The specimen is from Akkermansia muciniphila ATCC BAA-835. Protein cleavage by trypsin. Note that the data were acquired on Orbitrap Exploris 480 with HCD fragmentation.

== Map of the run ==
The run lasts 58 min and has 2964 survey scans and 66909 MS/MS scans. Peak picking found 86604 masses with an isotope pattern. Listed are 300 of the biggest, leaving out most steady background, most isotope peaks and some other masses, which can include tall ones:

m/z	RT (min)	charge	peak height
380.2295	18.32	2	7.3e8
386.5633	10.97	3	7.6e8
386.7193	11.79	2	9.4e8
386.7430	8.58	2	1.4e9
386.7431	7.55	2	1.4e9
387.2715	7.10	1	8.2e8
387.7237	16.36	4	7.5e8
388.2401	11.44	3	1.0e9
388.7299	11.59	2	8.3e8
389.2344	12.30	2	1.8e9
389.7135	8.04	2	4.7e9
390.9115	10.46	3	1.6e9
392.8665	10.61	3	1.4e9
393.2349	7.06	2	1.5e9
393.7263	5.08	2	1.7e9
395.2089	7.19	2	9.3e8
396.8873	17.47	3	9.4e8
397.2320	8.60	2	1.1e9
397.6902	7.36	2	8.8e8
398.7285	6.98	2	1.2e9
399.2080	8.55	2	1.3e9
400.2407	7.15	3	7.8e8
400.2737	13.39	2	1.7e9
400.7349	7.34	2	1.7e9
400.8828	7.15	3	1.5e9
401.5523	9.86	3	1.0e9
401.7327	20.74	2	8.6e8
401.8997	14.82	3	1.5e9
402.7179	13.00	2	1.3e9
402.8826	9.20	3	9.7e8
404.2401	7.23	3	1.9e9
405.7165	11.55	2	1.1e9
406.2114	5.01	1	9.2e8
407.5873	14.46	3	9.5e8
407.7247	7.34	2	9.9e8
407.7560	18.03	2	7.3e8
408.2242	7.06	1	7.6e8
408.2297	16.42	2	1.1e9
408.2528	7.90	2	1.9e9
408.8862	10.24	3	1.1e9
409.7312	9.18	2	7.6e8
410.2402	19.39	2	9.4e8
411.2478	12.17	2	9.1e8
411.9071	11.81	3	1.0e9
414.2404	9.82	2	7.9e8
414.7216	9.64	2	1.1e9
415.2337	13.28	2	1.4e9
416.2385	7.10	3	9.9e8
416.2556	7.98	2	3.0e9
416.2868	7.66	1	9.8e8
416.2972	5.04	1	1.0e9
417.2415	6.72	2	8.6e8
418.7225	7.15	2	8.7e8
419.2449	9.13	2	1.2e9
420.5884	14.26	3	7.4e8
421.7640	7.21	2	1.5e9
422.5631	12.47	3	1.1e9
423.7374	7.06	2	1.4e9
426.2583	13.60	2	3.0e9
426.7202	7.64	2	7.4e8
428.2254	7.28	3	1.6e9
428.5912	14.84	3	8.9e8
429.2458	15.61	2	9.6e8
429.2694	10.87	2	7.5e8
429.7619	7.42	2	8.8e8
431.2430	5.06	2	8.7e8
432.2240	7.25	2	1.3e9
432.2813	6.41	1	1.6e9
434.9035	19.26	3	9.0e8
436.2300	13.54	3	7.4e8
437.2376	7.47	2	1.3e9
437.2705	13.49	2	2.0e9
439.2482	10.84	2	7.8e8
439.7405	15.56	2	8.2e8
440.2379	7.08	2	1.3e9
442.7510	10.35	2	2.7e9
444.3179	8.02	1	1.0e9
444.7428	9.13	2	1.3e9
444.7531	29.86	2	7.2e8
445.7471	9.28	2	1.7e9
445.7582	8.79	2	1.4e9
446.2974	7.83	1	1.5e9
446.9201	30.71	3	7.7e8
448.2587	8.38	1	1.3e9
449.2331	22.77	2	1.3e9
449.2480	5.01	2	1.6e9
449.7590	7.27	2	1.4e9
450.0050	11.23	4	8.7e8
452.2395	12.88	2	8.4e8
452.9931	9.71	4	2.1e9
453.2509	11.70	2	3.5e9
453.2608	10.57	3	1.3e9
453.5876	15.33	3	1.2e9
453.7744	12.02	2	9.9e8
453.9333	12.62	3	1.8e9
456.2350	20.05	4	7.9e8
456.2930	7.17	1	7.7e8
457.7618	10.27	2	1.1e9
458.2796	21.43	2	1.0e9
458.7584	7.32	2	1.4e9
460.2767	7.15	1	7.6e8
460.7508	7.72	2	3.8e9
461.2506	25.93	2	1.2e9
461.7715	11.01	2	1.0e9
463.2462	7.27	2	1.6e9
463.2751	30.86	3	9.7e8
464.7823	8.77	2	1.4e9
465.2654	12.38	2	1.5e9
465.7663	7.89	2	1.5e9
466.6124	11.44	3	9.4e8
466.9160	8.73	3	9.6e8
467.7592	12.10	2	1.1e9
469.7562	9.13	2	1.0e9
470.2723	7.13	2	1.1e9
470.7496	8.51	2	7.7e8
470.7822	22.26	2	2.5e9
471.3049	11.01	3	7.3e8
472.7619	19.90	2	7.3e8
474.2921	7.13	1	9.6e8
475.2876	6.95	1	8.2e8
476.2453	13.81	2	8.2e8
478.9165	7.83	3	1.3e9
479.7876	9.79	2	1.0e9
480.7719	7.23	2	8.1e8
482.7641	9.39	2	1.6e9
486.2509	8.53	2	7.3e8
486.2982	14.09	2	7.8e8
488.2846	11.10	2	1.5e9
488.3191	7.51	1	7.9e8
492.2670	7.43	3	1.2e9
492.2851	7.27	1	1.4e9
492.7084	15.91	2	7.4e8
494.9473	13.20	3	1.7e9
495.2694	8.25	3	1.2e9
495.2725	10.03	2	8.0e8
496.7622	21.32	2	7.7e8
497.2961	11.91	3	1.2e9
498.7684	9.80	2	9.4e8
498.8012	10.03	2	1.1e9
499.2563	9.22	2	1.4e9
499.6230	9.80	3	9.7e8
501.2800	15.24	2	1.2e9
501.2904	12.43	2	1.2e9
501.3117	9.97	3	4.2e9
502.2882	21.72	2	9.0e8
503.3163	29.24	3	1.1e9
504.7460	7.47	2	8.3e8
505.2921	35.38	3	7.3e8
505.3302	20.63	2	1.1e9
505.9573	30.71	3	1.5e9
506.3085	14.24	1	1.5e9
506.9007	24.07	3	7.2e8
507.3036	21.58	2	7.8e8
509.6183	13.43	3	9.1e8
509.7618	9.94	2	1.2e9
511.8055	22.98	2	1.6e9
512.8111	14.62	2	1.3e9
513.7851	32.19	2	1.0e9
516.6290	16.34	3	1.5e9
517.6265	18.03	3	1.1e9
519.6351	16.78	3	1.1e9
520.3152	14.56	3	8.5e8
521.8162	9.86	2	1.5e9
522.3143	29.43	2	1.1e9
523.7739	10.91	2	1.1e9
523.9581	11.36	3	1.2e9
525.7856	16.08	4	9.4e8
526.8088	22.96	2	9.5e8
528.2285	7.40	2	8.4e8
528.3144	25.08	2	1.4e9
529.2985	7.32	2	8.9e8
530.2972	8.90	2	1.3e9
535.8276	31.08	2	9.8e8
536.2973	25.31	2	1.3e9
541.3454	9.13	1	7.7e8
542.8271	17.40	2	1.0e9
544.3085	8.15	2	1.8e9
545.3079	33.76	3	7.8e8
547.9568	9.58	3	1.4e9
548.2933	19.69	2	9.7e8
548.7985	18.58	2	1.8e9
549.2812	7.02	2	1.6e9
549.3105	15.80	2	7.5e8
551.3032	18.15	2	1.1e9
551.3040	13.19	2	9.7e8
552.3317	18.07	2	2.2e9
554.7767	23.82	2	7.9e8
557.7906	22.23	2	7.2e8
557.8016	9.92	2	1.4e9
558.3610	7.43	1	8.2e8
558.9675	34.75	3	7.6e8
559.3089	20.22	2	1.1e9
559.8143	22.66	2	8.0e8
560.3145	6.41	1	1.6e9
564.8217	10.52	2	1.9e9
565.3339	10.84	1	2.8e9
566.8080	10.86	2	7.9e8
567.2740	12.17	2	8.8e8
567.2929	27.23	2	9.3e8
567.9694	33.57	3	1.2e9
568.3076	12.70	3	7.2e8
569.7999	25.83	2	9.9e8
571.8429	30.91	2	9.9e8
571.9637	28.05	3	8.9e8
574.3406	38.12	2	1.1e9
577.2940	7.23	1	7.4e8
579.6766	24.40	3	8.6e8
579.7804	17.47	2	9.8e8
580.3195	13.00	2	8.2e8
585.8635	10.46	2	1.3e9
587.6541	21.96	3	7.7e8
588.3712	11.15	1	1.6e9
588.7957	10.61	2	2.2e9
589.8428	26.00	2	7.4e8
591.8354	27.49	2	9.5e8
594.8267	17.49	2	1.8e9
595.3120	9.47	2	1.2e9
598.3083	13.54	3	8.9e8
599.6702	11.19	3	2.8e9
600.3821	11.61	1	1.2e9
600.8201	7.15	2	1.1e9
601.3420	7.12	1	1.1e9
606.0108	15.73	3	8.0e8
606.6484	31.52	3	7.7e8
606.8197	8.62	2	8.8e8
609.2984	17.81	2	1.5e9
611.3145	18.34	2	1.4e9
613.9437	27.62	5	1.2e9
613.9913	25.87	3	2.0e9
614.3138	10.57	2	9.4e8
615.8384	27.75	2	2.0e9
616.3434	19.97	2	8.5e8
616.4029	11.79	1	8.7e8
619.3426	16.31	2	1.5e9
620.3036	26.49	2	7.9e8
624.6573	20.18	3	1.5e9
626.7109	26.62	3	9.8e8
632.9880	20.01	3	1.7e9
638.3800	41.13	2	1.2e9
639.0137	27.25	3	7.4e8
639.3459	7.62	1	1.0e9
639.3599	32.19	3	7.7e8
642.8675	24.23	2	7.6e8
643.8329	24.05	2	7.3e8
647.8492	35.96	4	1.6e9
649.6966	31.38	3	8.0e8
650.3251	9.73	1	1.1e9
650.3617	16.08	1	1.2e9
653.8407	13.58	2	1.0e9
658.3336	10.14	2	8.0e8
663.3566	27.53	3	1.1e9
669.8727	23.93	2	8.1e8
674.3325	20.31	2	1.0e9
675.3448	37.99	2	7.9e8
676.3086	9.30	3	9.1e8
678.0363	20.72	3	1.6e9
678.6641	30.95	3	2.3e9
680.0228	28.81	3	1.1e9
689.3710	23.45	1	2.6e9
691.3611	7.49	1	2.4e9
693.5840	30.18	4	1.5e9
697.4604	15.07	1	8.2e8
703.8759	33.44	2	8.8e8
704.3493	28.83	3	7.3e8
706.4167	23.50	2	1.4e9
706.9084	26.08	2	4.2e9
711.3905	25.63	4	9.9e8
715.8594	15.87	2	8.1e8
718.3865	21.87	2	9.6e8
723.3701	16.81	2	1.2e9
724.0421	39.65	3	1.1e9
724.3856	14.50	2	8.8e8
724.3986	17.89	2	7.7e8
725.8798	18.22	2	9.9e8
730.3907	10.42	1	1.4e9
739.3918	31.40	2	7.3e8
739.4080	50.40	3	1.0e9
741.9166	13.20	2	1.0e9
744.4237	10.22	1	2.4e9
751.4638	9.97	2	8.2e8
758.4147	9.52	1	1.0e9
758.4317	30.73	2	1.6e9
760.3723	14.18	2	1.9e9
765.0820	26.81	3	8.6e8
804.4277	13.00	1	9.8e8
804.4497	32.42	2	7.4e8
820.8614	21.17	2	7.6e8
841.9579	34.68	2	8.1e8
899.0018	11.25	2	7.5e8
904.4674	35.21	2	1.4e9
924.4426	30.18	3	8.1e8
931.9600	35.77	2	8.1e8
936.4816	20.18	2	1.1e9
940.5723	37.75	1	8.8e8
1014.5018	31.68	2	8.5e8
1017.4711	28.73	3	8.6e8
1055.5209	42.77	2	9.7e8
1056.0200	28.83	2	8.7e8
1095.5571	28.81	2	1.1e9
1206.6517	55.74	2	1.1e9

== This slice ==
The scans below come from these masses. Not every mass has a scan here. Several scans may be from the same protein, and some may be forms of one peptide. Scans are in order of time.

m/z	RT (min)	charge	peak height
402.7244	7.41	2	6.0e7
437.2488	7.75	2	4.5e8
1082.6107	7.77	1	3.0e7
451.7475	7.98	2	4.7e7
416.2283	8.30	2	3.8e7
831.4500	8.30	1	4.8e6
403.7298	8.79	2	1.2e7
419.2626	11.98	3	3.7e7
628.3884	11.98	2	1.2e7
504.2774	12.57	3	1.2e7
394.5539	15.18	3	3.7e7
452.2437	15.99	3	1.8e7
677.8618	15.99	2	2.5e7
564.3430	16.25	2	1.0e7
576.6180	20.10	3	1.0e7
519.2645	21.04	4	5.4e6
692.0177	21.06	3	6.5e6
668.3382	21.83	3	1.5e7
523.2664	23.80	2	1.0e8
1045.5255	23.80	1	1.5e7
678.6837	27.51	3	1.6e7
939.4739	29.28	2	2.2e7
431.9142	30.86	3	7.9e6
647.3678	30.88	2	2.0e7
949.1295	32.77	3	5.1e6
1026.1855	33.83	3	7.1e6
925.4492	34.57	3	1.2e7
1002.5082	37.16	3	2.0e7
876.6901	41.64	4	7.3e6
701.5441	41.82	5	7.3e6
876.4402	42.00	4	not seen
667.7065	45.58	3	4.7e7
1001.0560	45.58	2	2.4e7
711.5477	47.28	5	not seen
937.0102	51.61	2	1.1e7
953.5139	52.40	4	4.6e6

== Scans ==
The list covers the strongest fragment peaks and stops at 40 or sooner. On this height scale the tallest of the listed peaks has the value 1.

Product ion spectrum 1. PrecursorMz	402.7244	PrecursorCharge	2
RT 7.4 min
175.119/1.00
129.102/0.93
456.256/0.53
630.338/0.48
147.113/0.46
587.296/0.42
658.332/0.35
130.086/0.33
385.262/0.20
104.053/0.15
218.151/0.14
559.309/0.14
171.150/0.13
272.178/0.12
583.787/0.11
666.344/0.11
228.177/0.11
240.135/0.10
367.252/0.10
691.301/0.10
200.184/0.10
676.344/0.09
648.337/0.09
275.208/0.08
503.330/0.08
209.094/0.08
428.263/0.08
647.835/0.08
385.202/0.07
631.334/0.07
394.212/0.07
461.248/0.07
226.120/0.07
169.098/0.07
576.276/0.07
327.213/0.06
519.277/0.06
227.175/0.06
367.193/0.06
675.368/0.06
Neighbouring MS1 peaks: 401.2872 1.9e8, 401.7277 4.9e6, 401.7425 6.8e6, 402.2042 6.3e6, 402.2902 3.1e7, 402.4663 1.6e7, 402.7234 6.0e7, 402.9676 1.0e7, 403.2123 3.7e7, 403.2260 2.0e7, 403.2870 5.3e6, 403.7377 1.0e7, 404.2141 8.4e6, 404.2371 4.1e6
Ranking:
1. RAVEMAK: 99%
Protein: Dihydroxy-acid dehydratase (ilvD, B2UR52)
Assignments: 147.113 y1, 218.151 y2, 648.337 y6, 327.213 b3, 456.256 b4, 587.296 b5, 658.332 b6, 129.102 y1-H2O, 130.086 y1-NH3, 428.263 a4, 630.338 a6, 394.212 parent-NH3++, 104.053 imm. M

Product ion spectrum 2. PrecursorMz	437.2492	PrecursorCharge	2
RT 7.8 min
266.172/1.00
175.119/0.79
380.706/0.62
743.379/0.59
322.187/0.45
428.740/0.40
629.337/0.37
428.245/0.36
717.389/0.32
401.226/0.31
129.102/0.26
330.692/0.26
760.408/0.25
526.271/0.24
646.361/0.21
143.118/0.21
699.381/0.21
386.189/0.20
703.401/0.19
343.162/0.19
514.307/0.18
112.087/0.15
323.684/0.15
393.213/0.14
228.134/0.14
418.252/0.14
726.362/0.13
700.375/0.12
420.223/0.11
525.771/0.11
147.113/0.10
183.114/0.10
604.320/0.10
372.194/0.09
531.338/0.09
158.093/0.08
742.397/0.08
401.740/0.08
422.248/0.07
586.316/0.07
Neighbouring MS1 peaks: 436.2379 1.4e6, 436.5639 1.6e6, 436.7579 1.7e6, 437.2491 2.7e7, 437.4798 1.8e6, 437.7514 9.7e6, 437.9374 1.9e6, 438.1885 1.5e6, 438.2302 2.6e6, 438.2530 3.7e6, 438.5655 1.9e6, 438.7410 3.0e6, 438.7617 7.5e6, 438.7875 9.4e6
Ranking:
1. INDISRR: 80%
Protein: Dihydroxy-acid dehydratase (ilvD, B2UR52), if the peptide is right
Assignments: 175.119 y1, 418.252 y3, 531.338 y4, 266.172 y4++, 646.361 y5, 323.684 y5++, 760.408 y6, 380.706 y6++, 228.134 b2, 343.162 b3, 699.381 b6, 158.093 y1-NH3, 401.226 y3-NH3, 514.307 y4-NH3, 629.337 y5-NH3, 742.397 y6-H2O, 743.379 y6-NH3, 372.194 y6-NH3++, 428.245 parent-H2O++, 428.740 parent-NH3++, 112.087 imm. R-NH3

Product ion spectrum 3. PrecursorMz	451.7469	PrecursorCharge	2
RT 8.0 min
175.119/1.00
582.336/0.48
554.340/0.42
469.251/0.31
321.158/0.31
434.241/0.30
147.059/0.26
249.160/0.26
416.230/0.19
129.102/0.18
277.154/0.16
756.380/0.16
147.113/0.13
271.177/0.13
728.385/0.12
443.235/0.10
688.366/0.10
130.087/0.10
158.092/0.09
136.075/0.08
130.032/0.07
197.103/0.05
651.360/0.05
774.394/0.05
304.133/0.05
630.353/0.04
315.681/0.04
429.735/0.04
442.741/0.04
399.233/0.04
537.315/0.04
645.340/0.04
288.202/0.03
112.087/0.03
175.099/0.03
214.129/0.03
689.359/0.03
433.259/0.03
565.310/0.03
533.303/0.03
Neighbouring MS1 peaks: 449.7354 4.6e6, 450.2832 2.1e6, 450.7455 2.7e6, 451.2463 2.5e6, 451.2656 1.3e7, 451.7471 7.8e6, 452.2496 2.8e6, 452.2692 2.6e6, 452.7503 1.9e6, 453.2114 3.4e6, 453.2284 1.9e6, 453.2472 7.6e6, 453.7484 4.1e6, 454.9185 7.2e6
Ranking:
1. RTPNIC[Propionamide]K: 90%
Protein: Dihydroxy-acid dehydratase (ilvD, B2UR52)
Assignments: 147.113 y1, 321.158 y2, 434.241 y3, 645.340 y5, 469.251 b4, 582.336 b5, 756.380 b6, 129.102 y1-H2O, 130.087 y1-NH3, 304.133 y2-NH3, 416.230 y3-H2O, 565.310 b5-NH3, 554.340 a5, 728.385 a6, 442.741 parent-H2O++, 443.235 parent-NH3++, 112.087 imm. R-NH3

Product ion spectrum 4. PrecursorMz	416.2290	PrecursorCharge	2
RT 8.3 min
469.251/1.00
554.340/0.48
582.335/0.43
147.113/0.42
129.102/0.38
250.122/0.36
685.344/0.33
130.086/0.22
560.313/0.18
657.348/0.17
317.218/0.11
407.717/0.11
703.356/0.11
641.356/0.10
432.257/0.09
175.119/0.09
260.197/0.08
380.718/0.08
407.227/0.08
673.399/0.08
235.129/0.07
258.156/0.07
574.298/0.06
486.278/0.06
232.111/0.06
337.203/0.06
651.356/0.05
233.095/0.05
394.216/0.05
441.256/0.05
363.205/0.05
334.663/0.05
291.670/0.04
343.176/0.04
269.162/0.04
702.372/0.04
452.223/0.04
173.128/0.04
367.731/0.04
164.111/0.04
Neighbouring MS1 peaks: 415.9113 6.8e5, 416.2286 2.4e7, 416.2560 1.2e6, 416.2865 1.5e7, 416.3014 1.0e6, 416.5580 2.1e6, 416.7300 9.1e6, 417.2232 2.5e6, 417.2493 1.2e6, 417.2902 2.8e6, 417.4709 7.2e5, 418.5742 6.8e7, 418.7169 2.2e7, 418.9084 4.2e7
Against scan 3, this peptide measures about 71.04 Da lighter. Shared peaks include that scan's b4, b5 and y1. Moved by the same mass: scan 3's b6 to 685.344, y2 to 250.122, y3 to 363.205, y5 to 574.298.
Ranking:
1. RTPNICK: 98%
Protein: Dihydroxy-acid dehydratase (ilvD, B2UR52)
Assignments: 147.113 y1, 250.122 y2, 363.205 y3, 574.298 y5, 258.156 b2, 469.251 b4, 235.129 b4++, 582.335 b5, 291.670 b5++, 685.344 b6, 343.176 b6++, 129.102 y1-H2O, 130.086 y1-NH3, 232.111 y2-H2O, 233.095 y2-NH3, 452.223 b4-NH3, 334.663 b6-NH3++, 441.256 a4, 554.340 a5, 657.348 a6, 407.227 parent-H2O++, 407.717 parent-NH3++

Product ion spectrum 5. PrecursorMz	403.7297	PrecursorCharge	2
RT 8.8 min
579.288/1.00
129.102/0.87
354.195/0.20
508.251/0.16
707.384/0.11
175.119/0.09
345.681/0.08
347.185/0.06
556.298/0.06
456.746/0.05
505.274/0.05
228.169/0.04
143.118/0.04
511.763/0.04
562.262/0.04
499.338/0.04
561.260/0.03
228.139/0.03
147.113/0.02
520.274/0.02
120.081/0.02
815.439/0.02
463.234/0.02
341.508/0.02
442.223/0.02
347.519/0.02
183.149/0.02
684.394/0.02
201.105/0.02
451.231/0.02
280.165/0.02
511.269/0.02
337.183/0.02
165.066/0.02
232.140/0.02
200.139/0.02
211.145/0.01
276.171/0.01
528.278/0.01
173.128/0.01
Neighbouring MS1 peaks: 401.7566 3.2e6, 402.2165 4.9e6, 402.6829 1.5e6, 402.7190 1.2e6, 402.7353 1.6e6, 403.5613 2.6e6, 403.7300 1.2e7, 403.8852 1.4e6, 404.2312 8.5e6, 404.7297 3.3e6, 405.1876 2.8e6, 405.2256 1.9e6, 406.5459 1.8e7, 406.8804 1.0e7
Ranking:
1. VKAGFER: 99%
Protein: Dihydroxy-acid dehydratase (ilvD, B2UR52)
Assignments: 175.119 y1, 451.231 y3, 508.251 y4, 579.288 y5, 707.384 y6, 354.195 y6++, 228.169 b2, 562.262 y5-NH3, 345.681 y6-NH3++, 211.145 b2-NH3, 200.139 KA internal, 120.081 imm. F

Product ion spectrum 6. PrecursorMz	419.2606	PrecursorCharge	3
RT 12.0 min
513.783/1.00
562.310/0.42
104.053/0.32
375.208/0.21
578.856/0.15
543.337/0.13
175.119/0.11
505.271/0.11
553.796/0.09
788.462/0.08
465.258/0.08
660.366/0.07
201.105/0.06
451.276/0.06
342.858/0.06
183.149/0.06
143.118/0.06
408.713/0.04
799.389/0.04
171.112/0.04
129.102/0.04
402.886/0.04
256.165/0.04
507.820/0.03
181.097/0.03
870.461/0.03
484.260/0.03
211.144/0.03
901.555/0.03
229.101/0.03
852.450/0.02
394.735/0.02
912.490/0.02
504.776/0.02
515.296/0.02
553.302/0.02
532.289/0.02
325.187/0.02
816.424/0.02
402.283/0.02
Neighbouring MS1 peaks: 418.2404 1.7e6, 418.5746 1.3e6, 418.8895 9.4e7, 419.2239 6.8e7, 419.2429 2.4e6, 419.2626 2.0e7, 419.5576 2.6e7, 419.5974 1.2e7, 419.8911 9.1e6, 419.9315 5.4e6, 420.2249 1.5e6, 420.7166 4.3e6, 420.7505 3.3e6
Ranking:
1. VAALIKEEVRK: 90%
Protein: Dihydroxy-acid dehydratase (ilvD, B2UR52)
Assignments: 402.283 y3, 660.366 y5, 788.462 y6, 394.735 y6++, 901.555 y7, 451.276 y7++, 507.820 y8++, 543.337 y9++, 578.856 y10++, 171.112 b2, 129.102 y1-H2O, 143.118 a2

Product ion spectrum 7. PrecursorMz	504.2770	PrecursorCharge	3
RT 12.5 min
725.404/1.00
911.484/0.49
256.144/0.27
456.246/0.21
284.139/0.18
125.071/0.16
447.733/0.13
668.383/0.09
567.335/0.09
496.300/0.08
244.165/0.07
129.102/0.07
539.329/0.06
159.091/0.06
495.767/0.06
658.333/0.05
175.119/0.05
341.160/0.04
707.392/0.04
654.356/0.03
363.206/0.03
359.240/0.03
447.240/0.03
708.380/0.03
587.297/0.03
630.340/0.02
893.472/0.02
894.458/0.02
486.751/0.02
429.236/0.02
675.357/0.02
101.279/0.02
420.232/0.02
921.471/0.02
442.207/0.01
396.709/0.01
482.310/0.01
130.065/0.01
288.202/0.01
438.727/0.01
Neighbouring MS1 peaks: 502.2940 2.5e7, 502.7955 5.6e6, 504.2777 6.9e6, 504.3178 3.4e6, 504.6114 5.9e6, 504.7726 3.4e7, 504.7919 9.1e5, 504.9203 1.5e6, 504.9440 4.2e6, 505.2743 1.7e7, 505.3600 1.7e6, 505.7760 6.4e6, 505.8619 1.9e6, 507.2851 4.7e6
Ranking:
1. RAVEMAKADGPLPR: 99%
Protein: Dihydroxy-acid dehydratase (ilvD, B2UR52)
Assignments: 175.119 y1, 482.310 y4, 539.329 y5, 654.356 y6, 587.297 b5, 658.333 b6, 429.236 b8++, 486.751 b9++, 420.232 b8-H2O++, 630.340 a6

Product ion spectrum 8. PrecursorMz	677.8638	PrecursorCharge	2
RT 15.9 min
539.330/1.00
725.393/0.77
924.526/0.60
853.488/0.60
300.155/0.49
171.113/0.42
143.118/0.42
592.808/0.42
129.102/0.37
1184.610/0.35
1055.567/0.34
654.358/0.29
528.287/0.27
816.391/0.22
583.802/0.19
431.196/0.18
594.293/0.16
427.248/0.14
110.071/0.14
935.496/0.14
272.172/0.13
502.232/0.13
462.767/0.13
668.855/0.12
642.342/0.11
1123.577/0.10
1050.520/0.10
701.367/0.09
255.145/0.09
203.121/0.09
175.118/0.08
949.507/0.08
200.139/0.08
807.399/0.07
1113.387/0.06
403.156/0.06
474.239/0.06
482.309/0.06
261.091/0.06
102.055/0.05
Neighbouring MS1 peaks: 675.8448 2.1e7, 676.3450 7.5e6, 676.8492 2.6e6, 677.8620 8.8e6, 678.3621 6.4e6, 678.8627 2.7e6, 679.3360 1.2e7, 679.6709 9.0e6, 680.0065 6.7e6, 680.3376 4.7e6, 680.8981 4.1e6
Compared with scan 7, this peptide measures about 156.10 Da lighter. Shared peaks include that scan's y1, y4, y5 and y6. Moved by the same mass: that scan's b5 to 431.196 (b4 here), b6 to 502.232 (b5 here).
Ranking:
1. AVEMAKADGPLPR: 99%
Protein: Dihydroxy-acid dehydratase (ilvD, B2UR52)
Assignments: 175.118 y1, 272.172 y2, 482.309 y4, 539.330 y5, 654.358 y6, 725.393 y7, 853.488 y8, 427.248 y8++, 924.526 y9, 462.767 y9++, 1055.567 y10, 528.287 y10++, 1184.610 y11, 592.808 y11++, 642.342 y12++, 171.113 b2, 300.155 b3, 431.196 b4, 502.232 b5, 701.367 b7, 816.391 b8, 255.145 y2-NH3, 583.802 y11-H2O++, 143.118 a2, 474.239 a5, 668.855 parent-H2O++, 200.139 AK internal, 261.091 EM internal, 102.055 imm. E

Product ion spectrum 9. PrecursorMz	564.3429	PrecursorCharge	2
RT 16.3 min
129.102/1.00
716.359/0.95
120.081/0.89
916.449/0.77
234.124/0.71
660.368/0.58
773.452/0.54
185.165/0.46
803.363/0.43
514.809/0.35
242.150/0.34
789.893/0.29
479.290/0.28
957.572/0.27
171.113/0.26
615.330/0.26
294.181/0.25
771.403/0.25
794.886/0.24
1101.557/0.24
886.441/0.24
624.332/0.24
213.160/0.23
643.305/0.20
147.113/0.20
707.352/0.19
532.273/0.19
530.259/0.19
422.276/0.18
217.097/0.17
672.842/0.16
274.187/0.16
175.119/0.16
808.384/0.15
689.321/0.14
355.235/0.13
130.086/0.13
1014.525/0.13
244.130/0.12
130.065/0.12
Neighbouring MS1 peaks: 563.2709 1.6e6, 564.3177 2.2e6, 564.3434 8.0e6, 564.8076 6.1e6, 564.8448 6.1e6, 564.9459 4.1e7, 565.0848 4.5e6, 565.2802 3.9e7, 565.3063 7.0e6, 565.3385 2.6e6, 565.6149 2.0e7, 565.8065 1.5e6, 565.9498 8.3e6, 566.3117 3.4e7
Against scan 6, this peptide measures about 128.09 Da lighter. Recurring here: scan 6's b2. Shifted by that mass, divided by the ion's charge: that scan's y3 to 274.187 (y2 here), y5 to 532.273 (y4 here), y6 to 660.368 (y5 here), y7 to 773.452 (y6 here), y9++ to 479.290 (y8++ here).
Ranking:
1. VAALIKEEVR: 99%
Protein: Dihydroxy-acid dehydratase (ilvD, B2UR52)
Assignments: 175.119 y1, 274.187 y2, 532.273 y4, 660.368 y5, 773.452 y6, 957.572 y8, 479.290 y8++, 514.809 y9++, 171.113 b2, 242.150 b3, 355.235 b4
Probably mixed in: NFSDKSKDFSDKFK (3+), giving 147.113 y1, 294.181 y2, 422.276 y3, 624.332 y5, 771.403 y6, 1014.525 y8, 1101.557 y9

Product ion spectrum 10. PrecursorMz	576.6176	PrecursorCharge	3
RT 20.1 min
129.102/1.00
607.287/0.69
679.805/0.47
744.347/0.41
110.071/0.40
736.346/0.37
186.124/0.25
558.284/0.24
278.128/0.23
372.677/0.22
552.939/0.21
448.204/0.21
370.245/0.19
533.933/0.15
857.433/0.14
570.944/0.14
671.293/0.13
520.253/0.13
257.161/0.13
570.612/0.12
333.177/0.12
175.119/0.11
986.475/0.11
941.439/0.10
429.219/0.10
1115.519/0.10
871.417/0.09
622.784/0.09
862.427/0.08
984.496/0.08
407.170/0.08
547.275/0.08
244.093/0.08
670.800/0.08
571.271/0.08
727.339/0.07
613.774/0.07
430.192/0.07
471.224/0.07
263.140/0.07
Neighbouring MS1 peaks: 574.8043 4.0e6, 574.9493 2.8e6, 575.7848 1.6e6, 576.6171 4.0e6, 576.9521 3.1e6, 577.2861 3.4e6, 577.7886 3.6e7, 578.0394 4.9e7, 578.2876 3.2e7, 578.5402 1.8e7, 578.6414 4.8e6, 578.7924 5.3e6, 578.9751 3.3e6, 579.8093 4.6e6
Ranking:
1. AGKINEEELHSLECR: 99%
Protein: Dihydroxy-acid dehydratase (ilvD, B2UR52)
Assignments: 175.119 y1, 278.128 y2, 407.170 y3, 520.253 y4, 607.287 y5, 744.347 y6, 372.677 y6++, 857.433 y7, 429.219 y7++, 986.475 y8, 1115.519 y9, 622.784 y10++, 679.805 y11++, 736.346 y12++, 533.933 y13+++, 552.939 y14+++, 257.161 b3, 370.245 b4, 871.417 b8, 984.496 b9, 613.774 y10-H2O++, 670.800 y11-H2O++, 671.293 y11-NH3++, 727.339 y12-H2O++, 570.612 parent-H2O+++, 570.944 parent-NH3+++, 186.124 GK internal, 244.093 NE internal, 110.071 imm. H

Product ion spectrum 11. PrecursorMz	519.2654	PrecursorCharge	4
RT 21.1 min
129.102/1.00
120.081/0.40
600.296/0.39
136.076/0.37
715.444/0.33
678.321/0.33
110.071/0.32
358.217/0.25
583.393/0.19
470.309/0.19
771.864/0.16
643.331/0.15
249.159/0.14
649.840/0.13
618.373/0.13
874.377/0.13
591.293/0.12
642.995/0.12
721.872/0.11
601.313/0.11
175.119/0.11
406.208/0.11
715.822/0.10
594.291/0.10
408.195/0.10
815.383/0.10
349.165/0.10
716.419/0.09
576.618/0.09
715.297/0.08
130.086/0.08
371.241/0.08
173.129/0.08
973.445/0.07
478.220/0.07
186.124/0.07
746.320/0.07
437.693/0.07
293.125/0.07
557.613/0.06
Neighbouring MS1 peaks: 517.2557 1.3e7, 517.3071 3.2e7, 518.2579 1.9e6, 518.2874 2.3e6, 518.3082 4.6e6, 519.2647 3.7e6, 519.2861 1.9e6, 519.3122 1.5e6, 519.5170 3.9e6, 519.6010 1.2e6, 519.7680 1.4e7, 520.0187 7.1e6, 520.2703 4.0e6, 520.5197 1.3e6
Ranking:
1. FKAGKINEEELHSLEC[Propionamide]R: 90%
Protein: Dihydroxy-acid dehydratase (ilvD, B2UR52)
Assignments: 175.119 y1, 349.165 y2, 591.293 y4, 678.321 y5, 815.383 y6, 408.195 y6++, 771.864 y12++, 557.613 y13+++, 576.618 y14+++, 600.296 y15+++, 642.995 y16+++, 110.071 imm. H, 120.081 imm. F, 643.331 y16+++ M+1

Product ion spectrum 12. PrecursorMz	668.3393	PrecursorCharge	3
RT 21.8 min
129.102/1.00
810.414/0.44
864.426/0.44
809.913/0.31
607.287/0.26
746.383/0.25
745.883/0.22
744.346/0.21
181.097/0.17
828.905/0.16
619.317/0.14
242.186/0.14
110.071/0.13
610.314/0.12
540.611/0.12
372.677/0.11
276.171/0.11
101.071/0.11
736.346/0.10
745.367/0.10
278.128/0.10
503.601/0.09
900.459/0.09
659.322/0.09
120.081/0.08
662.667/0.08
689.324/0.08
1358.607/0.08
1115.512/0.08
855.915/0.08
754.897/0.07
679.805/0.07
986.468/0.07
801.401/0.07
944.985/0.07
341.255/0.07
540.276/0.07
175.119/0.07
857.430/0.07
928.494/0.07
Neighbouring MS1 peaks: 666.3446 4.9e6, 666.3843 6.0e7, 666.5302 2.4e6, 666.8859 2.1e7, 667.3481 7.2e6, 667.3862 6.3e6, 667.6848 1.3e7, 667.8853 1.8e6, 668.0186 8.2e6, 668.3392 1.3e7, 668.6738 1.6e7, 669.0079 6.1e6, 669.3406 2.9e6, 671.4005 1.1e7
Compared with scan 11, this peptide measures about 71.04 Da lighter. Shared peaks include that scan's y1. Moved by the same mass, divided by the ion's charge: that scan's y2 to 278.128, y5 to 607.287, y6 to 744.346, y6++ to 372.677, y12++ to 736.346.
Ranking:
1. FKAGKINEEELHSLECR: 99%
Protein: Dihydroxy-acid dehydratase (ilvD, B2UR52)
Assignments: 175.119 y1, 278.128 y2, 607.287 y5, 744.346 y6, 372.677 y6++, 857.430 y7, 986.468 y8, 1115.512 y9, 1358.607 y11, 679.805 y11++, 736.346 y12++, 828.905 y14++, 864.426 y15++, 619.317 y16+++, 276.171 b2, 855.915 y15-NH3++, 662.667 parent-NH3+++, 110.071 imm. H, 120.081 imm. F

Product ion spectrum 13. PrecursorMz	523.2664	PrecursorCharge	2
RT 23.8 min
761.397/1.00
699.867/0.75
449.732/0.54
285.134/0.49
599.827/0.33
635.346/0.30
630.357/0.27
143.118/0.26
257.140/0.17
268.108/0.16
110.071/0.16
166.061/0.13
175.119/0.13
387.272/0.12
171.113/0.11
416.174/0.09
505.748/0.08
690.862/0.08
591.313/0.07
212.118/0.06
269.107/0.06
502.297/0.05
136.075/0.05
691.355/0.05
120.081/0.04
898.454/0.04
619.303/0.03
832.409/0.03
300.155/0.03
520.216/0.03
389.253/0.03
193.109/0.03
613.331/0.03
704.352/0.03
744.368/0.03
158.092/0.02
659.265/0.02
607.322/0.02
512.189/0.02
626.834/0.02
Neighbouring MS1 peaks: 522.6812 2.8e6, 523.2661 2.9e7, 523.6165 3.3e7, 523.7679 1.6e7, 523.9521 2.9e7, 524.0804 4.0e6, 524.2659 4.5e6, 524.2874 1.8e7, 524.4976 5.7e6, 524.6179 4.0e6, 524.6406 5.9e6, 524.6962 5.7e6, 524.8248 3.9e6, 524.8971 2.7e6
Ranking:
1. FHMQDVLR: 99%
Protein: Dihydroxy-acid dehydratase (ilvD, B2UR52)
Assignments: 175.119 y1, 387.272 y3, 502.297 y4, 630.357 y5, 761.397 y6, 898.454 y7, 449.732 y7++, 285.134 b2, 416.174 b3, 659.265 b5, 158.092 y1-NH3, 613.331 y5-NH3, 744.368 y6-NH3, 257.140 a2, 269.107 HM internal, 512.189 HMQD internal, 110.071 imm. H, 120.081 imm. F

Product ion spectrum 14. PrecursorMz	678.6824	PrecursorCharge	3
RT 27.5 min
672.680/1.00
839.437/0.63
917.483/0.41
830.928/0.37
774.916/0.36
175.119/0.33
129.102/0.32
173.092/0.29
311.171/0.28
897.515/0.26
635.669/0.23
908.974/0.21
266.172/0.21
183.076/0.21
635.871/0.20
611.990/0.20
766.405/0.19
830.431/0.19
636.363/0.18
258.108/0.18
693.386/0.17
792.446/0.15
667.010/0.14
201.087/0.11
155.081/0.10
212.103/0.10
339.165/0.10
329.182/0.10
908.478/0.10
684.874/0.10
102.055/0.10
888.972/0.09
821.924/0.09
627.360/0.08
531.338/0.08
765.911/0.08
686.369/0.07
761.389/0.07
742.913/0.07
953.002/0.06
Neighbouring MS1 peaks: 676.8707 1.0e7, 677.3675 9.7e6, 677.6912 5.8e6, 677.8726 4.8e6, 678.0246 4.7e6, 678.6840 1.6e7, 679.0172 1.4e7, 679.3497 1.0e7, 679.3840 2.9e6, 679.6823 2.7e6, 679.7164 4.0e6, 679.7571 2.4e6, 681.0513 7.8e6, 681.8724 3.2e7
Ranking:
1. EAGVEYDLQRINDISRR: 99%
Protein: Dihydroxy-acid dehydratase (ilvD, B2UR52)
Assignments: 175.119 y1, 531.338 y4, 266.172 y4++, 635.871 y10++, 693.386 y11++, 774.916 y12++, 839.437 y13++, 888.972 y14++, 917.483 y15++, 611.990 y15+++, 953.002 y16++, 635.669 y16+++, 201.087 b2, 258.108 b3, 627.360 y10-NH3++, 684.874 y11-NH3++, 765.911 y12-H2O++, 766.405 y12-NH3++, 830.431 y13-H2O++, 830.928 y13-NH3++, 908.478 y15-H2O++, 908.974 y15-NH3++, 183.076 b2-H2O, 339.165 b4-H2O, 102.055 a1, 173.092 a2, 672.680 parent-H2O+++

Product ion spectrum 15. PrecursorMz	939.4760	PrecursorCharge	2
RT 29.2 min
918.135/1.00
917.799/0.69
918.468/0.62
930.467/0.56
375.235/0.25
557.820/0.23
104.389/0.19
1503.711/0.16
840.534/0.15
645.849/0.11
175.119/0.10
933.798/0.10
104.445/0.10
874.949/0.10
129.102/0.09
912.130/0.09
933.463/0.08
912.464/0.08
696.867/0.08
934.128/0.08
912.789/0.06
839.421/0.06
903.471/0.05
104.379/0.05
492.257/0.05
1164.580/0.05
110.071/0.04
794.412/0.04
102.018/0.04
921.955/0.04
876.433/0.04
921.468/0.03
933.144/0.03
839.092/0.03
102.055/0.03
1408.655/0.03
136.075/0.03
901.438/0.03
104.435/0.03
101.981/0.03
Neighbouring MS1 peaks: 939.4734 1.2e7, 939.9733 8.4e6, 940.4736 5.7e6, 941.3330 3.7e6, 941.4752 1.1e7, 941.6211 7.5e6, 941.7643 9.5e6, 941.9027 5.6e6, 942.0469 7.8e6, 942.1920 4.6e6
Relative to scan 14, this peptide measures about 156.09 Da lighter. Shared peaks include scan 14's y1. Moved by the same mass, divided by the ion's charge: scan 14's y10++ to 557.820 (y9++ here), y12++ to 696.867 (y11++ here), y16++ to 874.949 (y15++ here).
Ranking:
1. EAGVEYDLQRINDISR: 90%
Protein: Dihydroxy-acid dehydratase (ilvD, B2UR52)
Assignments: 175.119 y1, 375.235 y3, 557.820 y9++, 696.867 y11++, 874.949 y15++, 1503.711 b13, 102.055 a1, 930.467 parent-H2O++, 136.075 imm. Y

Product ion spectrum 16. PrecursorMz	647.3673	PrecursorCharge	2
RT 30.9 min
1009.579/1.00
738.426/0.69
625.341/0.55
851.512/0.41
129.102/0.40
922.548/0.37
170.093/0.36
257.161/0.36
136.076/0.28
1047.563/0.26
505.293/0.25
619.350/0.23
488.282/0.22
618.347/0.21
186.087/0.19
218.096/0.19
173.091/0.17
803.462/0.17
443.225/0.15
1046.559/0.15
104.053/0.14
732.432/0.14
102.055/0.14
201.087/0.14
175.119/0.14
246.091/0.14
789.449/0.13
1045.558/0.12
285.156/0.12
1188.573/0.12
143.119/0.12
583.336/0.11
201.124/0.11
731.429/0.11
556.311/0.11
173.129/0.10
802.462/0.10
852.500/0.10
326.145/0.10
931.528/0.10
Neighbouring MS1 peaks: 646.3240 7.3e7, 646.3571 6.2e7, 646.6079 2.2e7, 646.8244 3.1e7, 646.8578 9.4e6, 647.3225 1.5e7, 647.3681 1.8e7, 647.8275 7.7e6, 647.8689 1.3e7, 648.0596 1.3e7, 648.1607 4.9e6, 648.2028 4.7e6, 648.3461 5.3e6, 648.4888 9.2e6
Ranking:
1. AGGVSAIIHEIAR: 99%
Protein: Dihydroxy-acid dehydratase (ilvD, B2UR52)
Assignments: 175.119 y1, 488.282 y4, 625.341 y5, 738.426 y6, 851.512 y7, 922.548 y8, 1009.579 y9, 505.293 y9++, 583.336 y11++, 186.087 b3, 285.156 b4, 443.225 b6, 556.311 b7, 257.161 a4, 102.055 imm. E
Probably mixed in: NMDQAISEALAK (2+), giving 246.091 b2, 618.347 y6, 731.429 y7, 802.462 y8, 1045.558 y10

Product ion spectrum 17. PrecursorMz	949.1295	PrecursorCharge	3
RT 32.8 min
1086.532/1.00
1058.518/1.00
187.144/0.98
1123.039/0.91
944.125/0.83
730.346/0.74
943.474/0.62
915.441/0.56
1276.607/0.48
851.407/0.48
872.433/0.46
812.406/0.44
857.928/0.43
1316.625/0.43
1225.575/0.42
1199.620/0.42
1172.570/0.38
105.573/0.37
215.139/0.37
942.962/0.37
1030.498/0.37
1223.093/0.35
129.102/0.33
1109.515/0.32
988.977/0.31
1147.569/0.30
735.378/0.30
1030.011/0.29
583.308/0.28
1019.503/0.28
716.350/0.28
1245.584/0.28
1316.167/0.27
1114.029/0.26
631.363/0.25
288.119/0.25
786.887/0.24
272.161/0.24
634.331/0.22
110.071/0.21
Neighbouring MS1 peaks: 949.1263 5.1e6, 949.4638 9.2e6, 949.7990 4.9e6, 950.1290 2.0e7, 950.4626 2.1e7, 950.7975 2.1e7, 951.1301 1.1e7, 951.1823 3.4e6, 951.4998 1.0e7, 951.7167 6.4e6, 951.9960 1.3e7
Ranking:
1. TLGETVEGC[Propionamide]GIADETVIHPLENAYSR: 35%
Protein: Dihydroxy-acid dehydratase (ilvD, B2UR52), if the peptide is right
Assignments: 1086.532 y9, 1199.620 y10, 857.928 y15++, 1030.011 y18++, 1058.518 y19++, 1123.039 y20++, 1172.570 y21++, 1223.093 y22++, 215.139 b2, 272.161 b3, 1114.029 y20-H2O++, 583.308 b6-H2O, 187.144 a2, 288.119 GET internal, 110.071 imm. H

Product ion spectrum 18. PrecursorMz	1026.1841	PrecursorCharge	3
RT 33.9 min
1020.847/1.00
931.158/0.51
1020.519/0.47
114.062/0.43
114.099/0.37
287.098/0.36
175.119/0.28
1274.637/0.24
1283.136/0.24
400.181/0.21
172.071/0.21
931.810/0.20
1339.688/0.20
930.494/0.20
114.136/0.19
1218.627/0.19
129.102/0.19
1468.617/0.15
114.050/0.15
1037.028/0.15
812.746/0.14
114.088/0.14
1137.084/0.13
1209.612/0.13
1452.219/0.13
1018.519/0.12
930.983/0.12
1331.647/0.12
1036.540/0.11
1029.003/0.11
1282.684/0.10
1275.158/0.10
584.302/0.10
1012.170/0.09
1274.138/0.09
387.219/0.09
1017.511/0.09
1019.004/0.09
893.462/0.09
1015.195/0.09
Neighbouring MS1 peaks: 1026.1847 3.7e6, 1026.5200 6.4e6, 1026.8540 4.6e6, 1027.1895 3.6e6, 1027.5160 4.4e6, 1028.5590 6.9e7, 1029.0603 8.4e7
Ranking:
1. NGDIIEYSIPDRTLNVC[Propionamide]LSEEEIARR: 35%
Protein: Dihydroxy-acid dehydratase (ilvD, B2UR52), if the peptide is right
Assignments: 175.119 y1, 387.219 y6++, 930.494 y15++, 1036.540 y17++, 172.071 b2, 287.098 b3, 400.181 b4, 1209.612 y20-NH3++, 1274.138 y21-NH3++, 1020.519 parent-NH3+++, 1020.847 parent-NH3+++ M+1, 1274.637 y21-NH3++ M+1

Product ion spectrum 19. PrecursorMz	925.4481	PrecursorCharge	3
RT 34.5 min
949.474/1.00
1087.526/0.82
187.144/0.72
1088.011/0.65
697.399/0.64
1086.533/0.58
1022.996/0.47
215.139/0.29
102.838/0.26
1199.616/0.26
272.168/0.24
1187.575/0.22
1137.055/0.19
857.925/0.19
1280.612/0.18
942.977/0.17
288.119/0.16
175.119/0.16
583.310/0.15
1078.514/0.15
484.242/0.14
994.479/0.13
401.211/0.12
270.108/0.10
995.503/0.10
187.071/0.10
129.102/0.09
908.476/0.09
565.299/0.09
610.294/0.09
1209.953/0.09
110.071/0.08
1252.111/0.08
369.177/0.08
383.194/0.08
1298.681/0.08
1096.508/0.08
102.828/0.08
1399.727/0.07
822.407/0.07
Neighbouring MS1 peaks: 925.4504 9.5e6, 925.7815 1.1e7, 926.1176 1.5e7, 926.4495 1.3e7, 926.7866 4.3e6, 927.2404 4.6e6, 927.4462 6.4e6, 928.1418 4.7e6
Ranking:
1. TLGETVEGCGIADETVIHPLENAYSR: 99%
Protein: Dihydroxy-acid dehydratase (ilvD, B2UR52)
Assignments: 175.119 y1, 610.294 y5, 949.474 y8, 1086.533 y9, 1199.616 y10, 1298.681 y11, 1399.727 y12, 822.407 y14++, 857.925 y15++, 942.977 y17++, 994.479 y18++, 1022.996 y19++, 1087.526 y20++, 1137.055 y21++, 1187.575 y22++, 1252.111 y23++, 1280.612 y24++, 215.139 b2, 1078.514 y20-H2O++, 383.194 b4-H2O, 484.242 b5-H2O, 583.310 b6-H2O, 187.144 a2, 187.071 GE internal, 270.108 GET-H2O internal, 288.119 GET internal, 110.071 imm. H

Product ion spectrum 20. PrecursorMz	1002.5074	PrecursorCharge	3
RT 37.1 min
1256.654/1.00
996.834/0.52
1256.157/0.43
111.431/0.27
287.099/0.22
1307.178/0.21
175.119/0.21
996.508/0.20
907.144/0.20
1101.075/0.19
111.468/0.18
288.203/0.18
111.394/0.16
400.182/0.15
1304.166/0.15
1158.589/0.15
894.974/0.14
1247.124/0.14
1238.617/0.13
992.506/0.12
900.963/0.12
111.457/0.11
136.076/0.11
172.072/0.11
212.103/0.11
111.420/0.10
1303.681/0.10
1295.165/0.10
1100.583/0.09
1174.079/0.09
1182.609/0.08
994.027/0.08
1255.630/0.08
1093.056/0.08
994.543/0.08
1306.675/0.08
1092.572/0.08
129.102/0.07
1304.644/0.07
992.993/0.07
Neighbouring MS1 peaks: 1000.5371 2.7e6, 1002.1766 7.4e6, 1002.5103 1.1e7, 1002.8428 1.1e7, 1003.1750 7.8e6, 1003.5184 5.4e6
Ranking:
1. NGDIIEYSIPDRTLNVCLSEEEIARR: 90%
Protein: Dihydroxy-acid dehydratase (ilvD, B2UR52)
Assignments: 175.119 y1, 894.974 y15++, 1101.075 y19++, 1182.609 y20++, 1247.124 y21++, 907.144 y23+++, 172.072 b2, 287.099 b3, 400.182 b4, 900.963 b16++, 992.506 y17-NH3++, 1174.079 y20-NH3++, 1238.617 y21-NH3++, 996.508 parent-H2O+++, 996.834 parent-NH3+++, 136.076 imm. Y

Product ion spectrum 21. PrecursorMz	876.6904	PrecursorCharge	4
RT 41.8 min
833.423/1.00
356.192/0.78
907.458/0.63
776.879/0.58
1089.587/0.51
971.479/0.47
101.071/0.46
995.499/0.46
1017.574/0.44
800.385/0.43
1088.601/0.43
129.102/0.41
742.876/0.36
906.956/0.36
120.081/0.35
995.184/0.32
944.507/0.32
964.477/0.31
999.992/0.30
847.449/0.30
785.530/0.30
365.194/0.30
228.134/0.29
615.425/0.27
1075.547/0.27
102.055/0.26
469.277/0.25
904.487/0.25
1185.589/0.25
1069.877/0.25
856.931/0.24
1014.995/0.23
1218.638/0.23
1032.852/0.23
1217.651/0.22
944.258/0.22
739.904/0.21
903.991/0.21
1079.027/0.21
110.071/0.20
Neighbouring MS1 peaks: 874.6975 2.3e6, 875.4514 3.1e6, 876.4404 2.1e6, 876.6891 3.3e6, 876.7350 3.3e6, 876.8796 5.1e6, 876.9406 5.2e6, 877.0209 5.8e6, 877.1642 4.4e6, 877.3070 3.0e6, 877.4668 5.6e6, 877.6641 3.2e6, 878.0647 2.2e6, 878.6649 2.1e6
Ranking:
1. AGVHPDMMSFRGPAVIFESQEEACEGILAGKVK: 90%
Protein: Dihydroxy-acid dehydratase (ilvD, B2UR52) (or a close relative)
Assignments: 615.425 y6, 785.530 y8, 1017.574 y10, 1088.601 y11, 1217.651 y12, 228.134 b3, 365.194 b4, 907.458 b17++, 129.102 y1-H2O, 101.071 a2, 102.055 imm. E, 110.071 imm. H, 120.081 imm. F

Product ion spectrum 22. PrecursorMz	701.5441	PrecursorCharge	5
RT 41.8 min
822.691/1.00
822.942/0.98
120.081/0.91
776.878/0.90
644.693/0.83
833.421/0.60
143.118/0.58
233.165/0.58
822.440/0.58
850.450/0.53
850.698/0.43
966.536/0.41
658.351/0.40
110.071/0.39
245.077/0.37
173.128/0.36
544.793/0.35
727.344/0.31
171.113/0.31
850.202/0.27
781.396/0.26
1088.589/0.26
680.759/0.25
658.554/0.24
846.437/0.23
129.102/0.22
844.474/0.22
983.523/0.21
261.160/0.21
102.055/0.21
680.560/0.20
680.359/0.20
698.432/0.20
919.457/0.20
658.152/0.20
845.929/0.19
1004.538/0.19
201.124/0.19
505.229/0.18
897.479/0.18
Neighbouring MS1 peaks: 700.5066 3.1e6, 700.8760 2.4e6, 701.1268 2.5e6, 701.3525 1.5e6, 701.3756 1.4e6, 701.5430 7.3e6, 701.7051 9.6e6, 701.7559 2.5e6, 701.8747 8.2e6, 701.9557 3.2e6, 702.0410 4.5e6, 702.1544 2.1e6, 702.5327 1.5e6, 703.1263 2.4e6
Ranking:
1. AGVHPDMMSFRGPAVIFESQEEACEGILAGKVK: 60%
Protein: Dihydroxy-acid dehydratase (ilvD, B2UR52) (or a close relative), if the peptide is right
Assignments: 781.396 y15++, 845.929 y16++, 919.457 y17++, 129.102 y1-H2O, 102.055 imm. E, 110.071 imm. H, 120.081 imm. F, 846.437 y16++ M+1

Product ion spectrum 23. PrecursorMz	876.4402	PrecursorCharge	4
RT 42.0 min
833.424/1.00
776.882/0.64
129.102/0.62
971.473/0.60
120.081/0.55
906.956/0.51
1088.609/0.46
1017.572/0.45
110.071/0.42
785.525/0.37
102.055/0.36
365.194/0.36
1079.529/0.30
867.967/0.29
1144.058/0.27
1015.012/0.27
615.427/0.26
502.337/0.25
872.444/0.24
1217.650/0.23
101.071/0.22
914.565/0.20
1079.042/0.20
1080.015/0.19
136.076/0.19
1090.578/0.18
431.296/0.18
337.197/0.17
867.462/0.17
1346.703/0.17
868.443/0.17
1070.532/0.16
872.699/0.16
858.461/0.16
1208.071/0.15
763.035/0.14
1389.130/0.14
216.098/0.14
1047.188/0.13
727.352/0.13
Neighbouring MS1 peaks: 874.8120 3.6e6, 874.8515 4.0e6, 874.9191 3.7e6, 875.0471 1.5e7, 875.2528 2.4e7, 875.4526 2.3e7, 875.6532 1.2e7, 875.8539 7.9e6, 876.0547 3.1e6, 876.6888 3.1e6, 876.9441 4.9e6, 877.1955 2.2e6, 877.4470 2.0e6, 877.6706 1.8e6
Ranking:
1. AGVHPNMMSFRGPAVIFESQEEACEGILAGKVK: 99%
Protein: Dihydroxy-acid dehydratase (ilvD, B2UR52)
Assignments: 431.296 y4, 502.337 y5, 615.427 y6, 785.525 y8, 914.565 y9, 1017.572 y10, 1088.609 y11, 1217.650 y12, 1346.703 y13, 365.194 b4, 727.352 b14++, 776.882 b15++, 833.424 b16++, 906.956 b17++, 971.473 b18++, 1015.012 b19++, 1079.042 b20++, 1208.071 b22++, 129.102 y1-H2O, 101.071 a2, 337.197 a4, 216.098 SQ internal, 102.055 imm. E, 110.071 imm. H, 120.081 imm. F

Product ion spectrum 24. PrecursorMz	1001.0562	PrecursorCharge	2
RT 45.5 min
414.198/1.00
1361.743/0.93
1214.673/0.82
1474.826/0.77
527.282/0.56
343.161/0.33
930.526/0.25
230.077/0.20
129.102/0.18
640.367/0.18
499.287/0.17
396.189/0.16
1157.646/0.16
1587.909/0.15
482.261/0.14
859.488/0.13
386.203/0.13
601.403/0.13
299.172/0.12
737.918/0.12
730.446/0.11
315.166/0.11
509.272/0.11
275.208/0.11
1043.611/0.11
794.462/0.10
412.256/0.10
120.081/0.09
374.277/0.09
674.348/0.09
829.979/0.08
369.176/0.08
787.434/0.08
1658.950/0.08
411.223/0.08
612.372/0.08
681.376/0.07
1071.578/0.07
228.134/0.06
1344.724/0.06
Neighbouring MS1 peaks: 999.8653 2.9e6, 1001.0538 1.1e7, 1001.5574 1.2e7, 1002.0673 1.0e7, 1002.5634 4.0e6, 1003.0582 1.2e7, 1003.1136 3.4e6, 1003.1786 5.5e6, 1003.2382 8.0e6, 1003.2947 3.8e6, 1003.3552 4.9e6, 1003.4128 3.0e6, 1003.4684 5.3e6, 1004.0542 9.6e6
Ranking:
1. DGGLAILFGNLAEEGAVVKK: 99%
Protein: Dihydroxy-acid dehydratase (ilvD, B2UR52)
Assignments: 275.208 y2, 374.277 y3, 601.403 y6, 730.446 y7, 859.488 y8, 930.526 y9, 1043.611 y10, 1157.646 y11, 1214.673 y12, 1361.743 y13, 681.376 y13++, 1474.826 y14, 737.918 y14++, 1587.909 y15, 794.462 y15++, 1658.950 y16, 829.979 y16++, 230.077 b3, 343.161 b4, 414.198 b5, 527.282 b6, 640.367 b7, 787.434 b8, 1071.578 b11, 129.102 y1-H2O, 1344.724 y13-NH3, 396.189 b5-H2O, 509.272 b6-H2O, 315.166 a4, 386.203 a5, 499.287 a6, 612.372 a7, 228.134 NL internal, 299.172 NLA internal, 120.081 imm. F

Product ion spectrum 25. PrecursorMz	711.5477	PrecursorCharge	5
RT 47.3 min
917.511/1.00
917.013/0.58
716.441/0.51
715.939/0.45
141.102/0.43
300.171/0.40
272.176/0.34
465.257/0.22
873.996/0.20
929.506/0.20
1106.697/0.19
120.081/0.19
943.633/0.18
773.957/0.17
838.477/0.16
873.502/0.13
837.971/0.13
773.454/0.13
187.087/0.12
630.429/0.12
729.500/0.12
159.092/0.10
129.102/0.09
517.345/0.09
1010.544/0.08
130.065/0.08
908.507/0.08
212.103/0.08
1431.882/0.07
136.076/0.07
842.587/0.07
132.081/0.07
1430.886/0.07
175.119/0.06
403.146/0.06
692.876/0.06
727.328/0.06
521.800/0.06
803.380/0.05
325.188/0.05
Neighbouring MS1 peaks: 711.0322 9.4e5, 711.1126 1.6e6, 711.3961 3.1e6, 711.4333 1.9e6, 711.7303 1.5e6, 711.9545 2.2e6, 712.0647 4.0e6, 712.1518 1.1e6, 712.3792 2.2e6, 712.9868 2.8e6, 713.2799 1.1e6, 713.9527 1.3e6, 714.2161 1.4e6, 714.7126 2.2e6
Ranking:
1. ATGMTDEDLSRPFIAICNSFNEVIPGHVHLNR: 60%
Protein: Dihydroxy-acid dehydratase (ilvD, B2UR52), if the peptide is right
Assignments: 175.119 y1, 929.506 y8, 465.257 y8++, 521.800 y9++, 692.876 y12++, 803.380 b15++, 212.103 b3-H2O, 120.081 imm. F
Probably mixed in: LWSAEDPNLYTLVLTLKR (3+), giving 300.171 b2, 517.345 y4, 630.429 y5, 729.500 y6, 842.587 y7, 943.633 y8, 1106.697 y9

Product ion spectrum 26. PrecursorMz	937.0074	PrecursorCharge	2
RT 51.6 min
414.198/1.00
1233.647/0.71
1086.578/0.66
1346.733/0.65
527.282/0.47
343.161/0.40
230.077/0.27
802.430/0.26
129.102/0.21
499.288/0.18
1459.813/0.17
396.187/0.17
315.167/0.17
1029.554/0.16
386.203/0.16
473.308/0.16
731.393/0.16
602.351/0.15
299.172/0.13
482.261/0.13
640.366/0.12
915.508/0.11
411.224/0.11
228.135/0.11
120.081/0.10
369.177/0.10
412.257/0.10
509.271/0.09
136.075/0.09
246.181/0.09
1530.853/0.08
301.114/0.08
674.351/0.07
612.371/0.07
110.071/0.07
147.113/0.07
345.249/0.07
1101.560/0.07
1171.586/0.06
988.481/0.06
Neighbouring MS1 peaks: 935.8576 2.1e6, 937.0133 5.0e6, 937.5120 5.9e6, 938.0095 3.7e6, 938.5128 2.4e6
Against scan 24, the neutral mass is about 128.10 Da lighter. The peaks in common include that scan's b3, b4, b5, b6 and b7. Shifted by that mass: scan 24's y2 to 147.113 (y1 here), y3 to 246.181 (y2 here), y6 to 473.308 (y5 here), y7 to 602.351 (y6 here), y8 to 731.393 (y7 here).
Ranking:
1. DGGLAILFGNLAEEGAVVK: 99%
Protein: Dihydroxy-acid dehydratase (ilvD, B2UR52)
Assignments: 147.113 y1, 246.181 y2, 345.249 y3, 473.308 y5, 602.351 y6, 731.393 y7, 802.430 y8, 915.508 y9, 1029.554 y10, 1086.578 y11, 1233.647 y12, 1346.733 y13, 1459.813 y14, 1530.853 y15, 230.077 b3, 343.161 b4, 414.198 b5, 527.282 b6, 640.366 b7, 129.102 y1-H2O, 396.187 b5-H2O, 509.271 b6-H2O, 315.167 a4, 386.203 a5, 499.288 a6, 612.371 a7, 228.135 NL internal, 299.172 NLA internal, 120.081 imm. F

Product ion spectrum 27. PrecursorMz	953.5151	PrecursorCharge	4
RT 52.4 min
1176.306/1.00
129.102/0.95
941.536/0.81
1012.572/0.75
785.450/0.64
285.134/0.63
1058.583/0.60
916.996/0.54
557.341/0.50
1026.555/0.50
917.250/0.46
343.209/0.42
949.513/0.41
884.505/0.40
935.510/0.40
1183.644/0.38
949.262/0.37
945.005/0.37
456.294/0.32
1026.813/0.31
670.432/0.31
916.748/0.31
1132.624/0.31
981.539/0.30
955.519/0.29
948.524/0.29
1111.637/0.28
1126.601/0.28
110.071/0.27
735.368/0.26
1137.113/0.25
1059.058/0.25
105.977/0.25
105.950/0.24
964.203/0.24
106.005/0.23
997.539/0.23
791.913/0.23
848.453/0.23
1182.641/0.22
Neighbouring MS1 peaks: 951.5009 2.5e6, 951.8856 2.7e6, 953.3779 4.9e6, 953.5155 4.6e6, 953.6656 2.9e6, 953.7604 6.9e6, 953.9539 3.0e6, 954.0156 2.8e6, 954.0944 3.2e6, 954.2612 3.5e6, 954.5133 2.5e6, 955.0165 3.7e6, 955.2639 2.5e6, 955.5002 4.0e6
Ranking:
1. FHMQDVLRAGGVSAIIHEIARIPGALHLDAMTVSGK: 60%
Protein: Dihydroxy-acid dehydratase (ilvD, B2UR52), if the peptide is right
Assignments: 1058.583 y20++, 1132.624 y33+++, 1176.306 y34+++, 916.748 y35++++, 285.134 b2, 735.368 b14++, 791.913 b15++, 848.453 b16++, 916.996 b17++, 964.203 b27+++, 129.102 y1-H2O, 981.539 y19-NH3++, 949.262 parent-NH3++++, 110.071 imm. H, 949.513 parent-NH3++++ M+1

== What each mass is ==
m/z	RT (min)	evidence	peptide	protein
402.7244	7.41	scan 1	RAVEMAK	ilvD
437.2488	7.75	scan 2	INDISRR (uncertain)	ilvD, if the peptide is right
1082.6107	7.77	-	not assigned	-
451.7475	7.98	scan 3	RTPNIC[Propionamide]K	ilvD
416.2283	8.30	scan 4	RTPNICK	ilvD
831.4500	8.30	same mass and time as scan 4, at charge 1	RTPNICK	ilvD
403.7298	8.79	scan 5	VKAGFER	ilvD
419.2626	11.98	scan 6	VAALIKEEVRK	ilvD
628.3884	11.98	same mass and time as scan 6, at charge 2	VAALIKEEVRK	ilvD
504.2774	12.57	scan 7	RAVEMAKADGPLPR	ilvD
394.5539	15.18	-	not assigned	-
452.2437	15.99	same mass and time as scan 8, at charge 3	AVEMAKADGPLPR	ilvD
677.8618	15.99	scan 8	AVEMAKADGPLPR	ilvD
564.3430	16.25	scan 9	VAALIKEEVR	ilvD
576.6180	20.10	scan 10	AGKINEEELHSLECR	ilvD
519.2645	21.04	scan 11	FKAGKINEEELHSLEC[Propionamide]R	ilvD
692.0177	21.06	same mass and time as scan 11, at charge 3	FKAGKINEEELHSLEC[Propionamide]R	ilvD
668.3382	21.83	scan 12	FKAGKINEEELHSLECR	ilvD
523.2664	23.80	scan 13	FHMQDVLR	ilvD
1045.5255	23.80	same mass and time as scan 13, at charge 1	FHMQDVLR	ilvD
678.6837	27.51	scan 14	EAGVEYDLQRINDISRR	ilvD
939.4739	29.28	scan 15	EAGVEYDLQRINDISR	ilvD
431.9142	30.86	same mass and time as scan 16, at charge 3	AGGVSAIIHEIAR	ilvD
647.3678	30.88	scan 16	AGGVSAIIHEIAR	ilvD
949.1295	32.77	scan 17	TLGETVEGC[Propionamide]GIADETVIHPLENAYSR (only a guess)	ilvD, if the peptide is right
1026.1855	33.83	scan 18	NGDIIEYSIPDRTLNVC[Propionamide]LSEEEIARR (only a guess)	ilvD, if the peptide is right
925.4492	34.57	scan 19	TLGETVEGCGIADETVIHPLENAYSR	ilvD
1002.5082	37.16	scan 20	NGDIIEYSIPDRTLNVCLSEEEIARR	ilvD
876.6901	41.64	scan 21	AGVHPDMMSFRGPAVIFESQEEACEGILAGKVK	ilvD (or a close relative)
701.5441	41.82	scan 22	AGVHPDMMSFRGPAVIFESQEEACEGILAGKVK (uncertain)	ilvD (or a close relative), if the peptide is right
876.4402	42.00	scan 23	AGVHPNMMSFRGPAVIFESQEEACEGILAGKVK	ilvD
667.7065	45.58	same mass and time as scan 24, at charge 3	DGGLAILFGNLAEEGAVVKK	ilvD
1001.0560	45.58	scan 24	DGGLAILFGNLAEEGAVVKK	ilvD
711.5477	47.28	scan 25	ATGMTDEDLSRPFIAICNSFNEVIPGHVHLNR (uncertain)	ilvD, if the peptide is right
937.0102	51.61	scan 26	DGGLAILFGNLAEEGAVVK	ilvD
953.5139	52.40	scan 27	FHMQDVLRAGGVSAIIHEIARIPGALHLDAMTVSGK (uncertain)	ilvD, if the peptide is right

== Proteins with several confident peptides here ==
- Scans 1, 3, 4, 5, 6, 7, 8, 9, 10, 11, 12, 13, 14, 15, 16, 19, 20, 21, 23, 24 and 26: 19 peptides of Dihydroxy-acid dehydratase (ilvD, B2UR52). These scans cover residues 6-12, 53-63, 168-184, 235-248, 282-304, 311-331, 347-425 and 497-522 of its 558 residues. 1 of the peptides could also come from a close relative. Scans 2, 17, 18, 22, 25 and 27 may belong here too.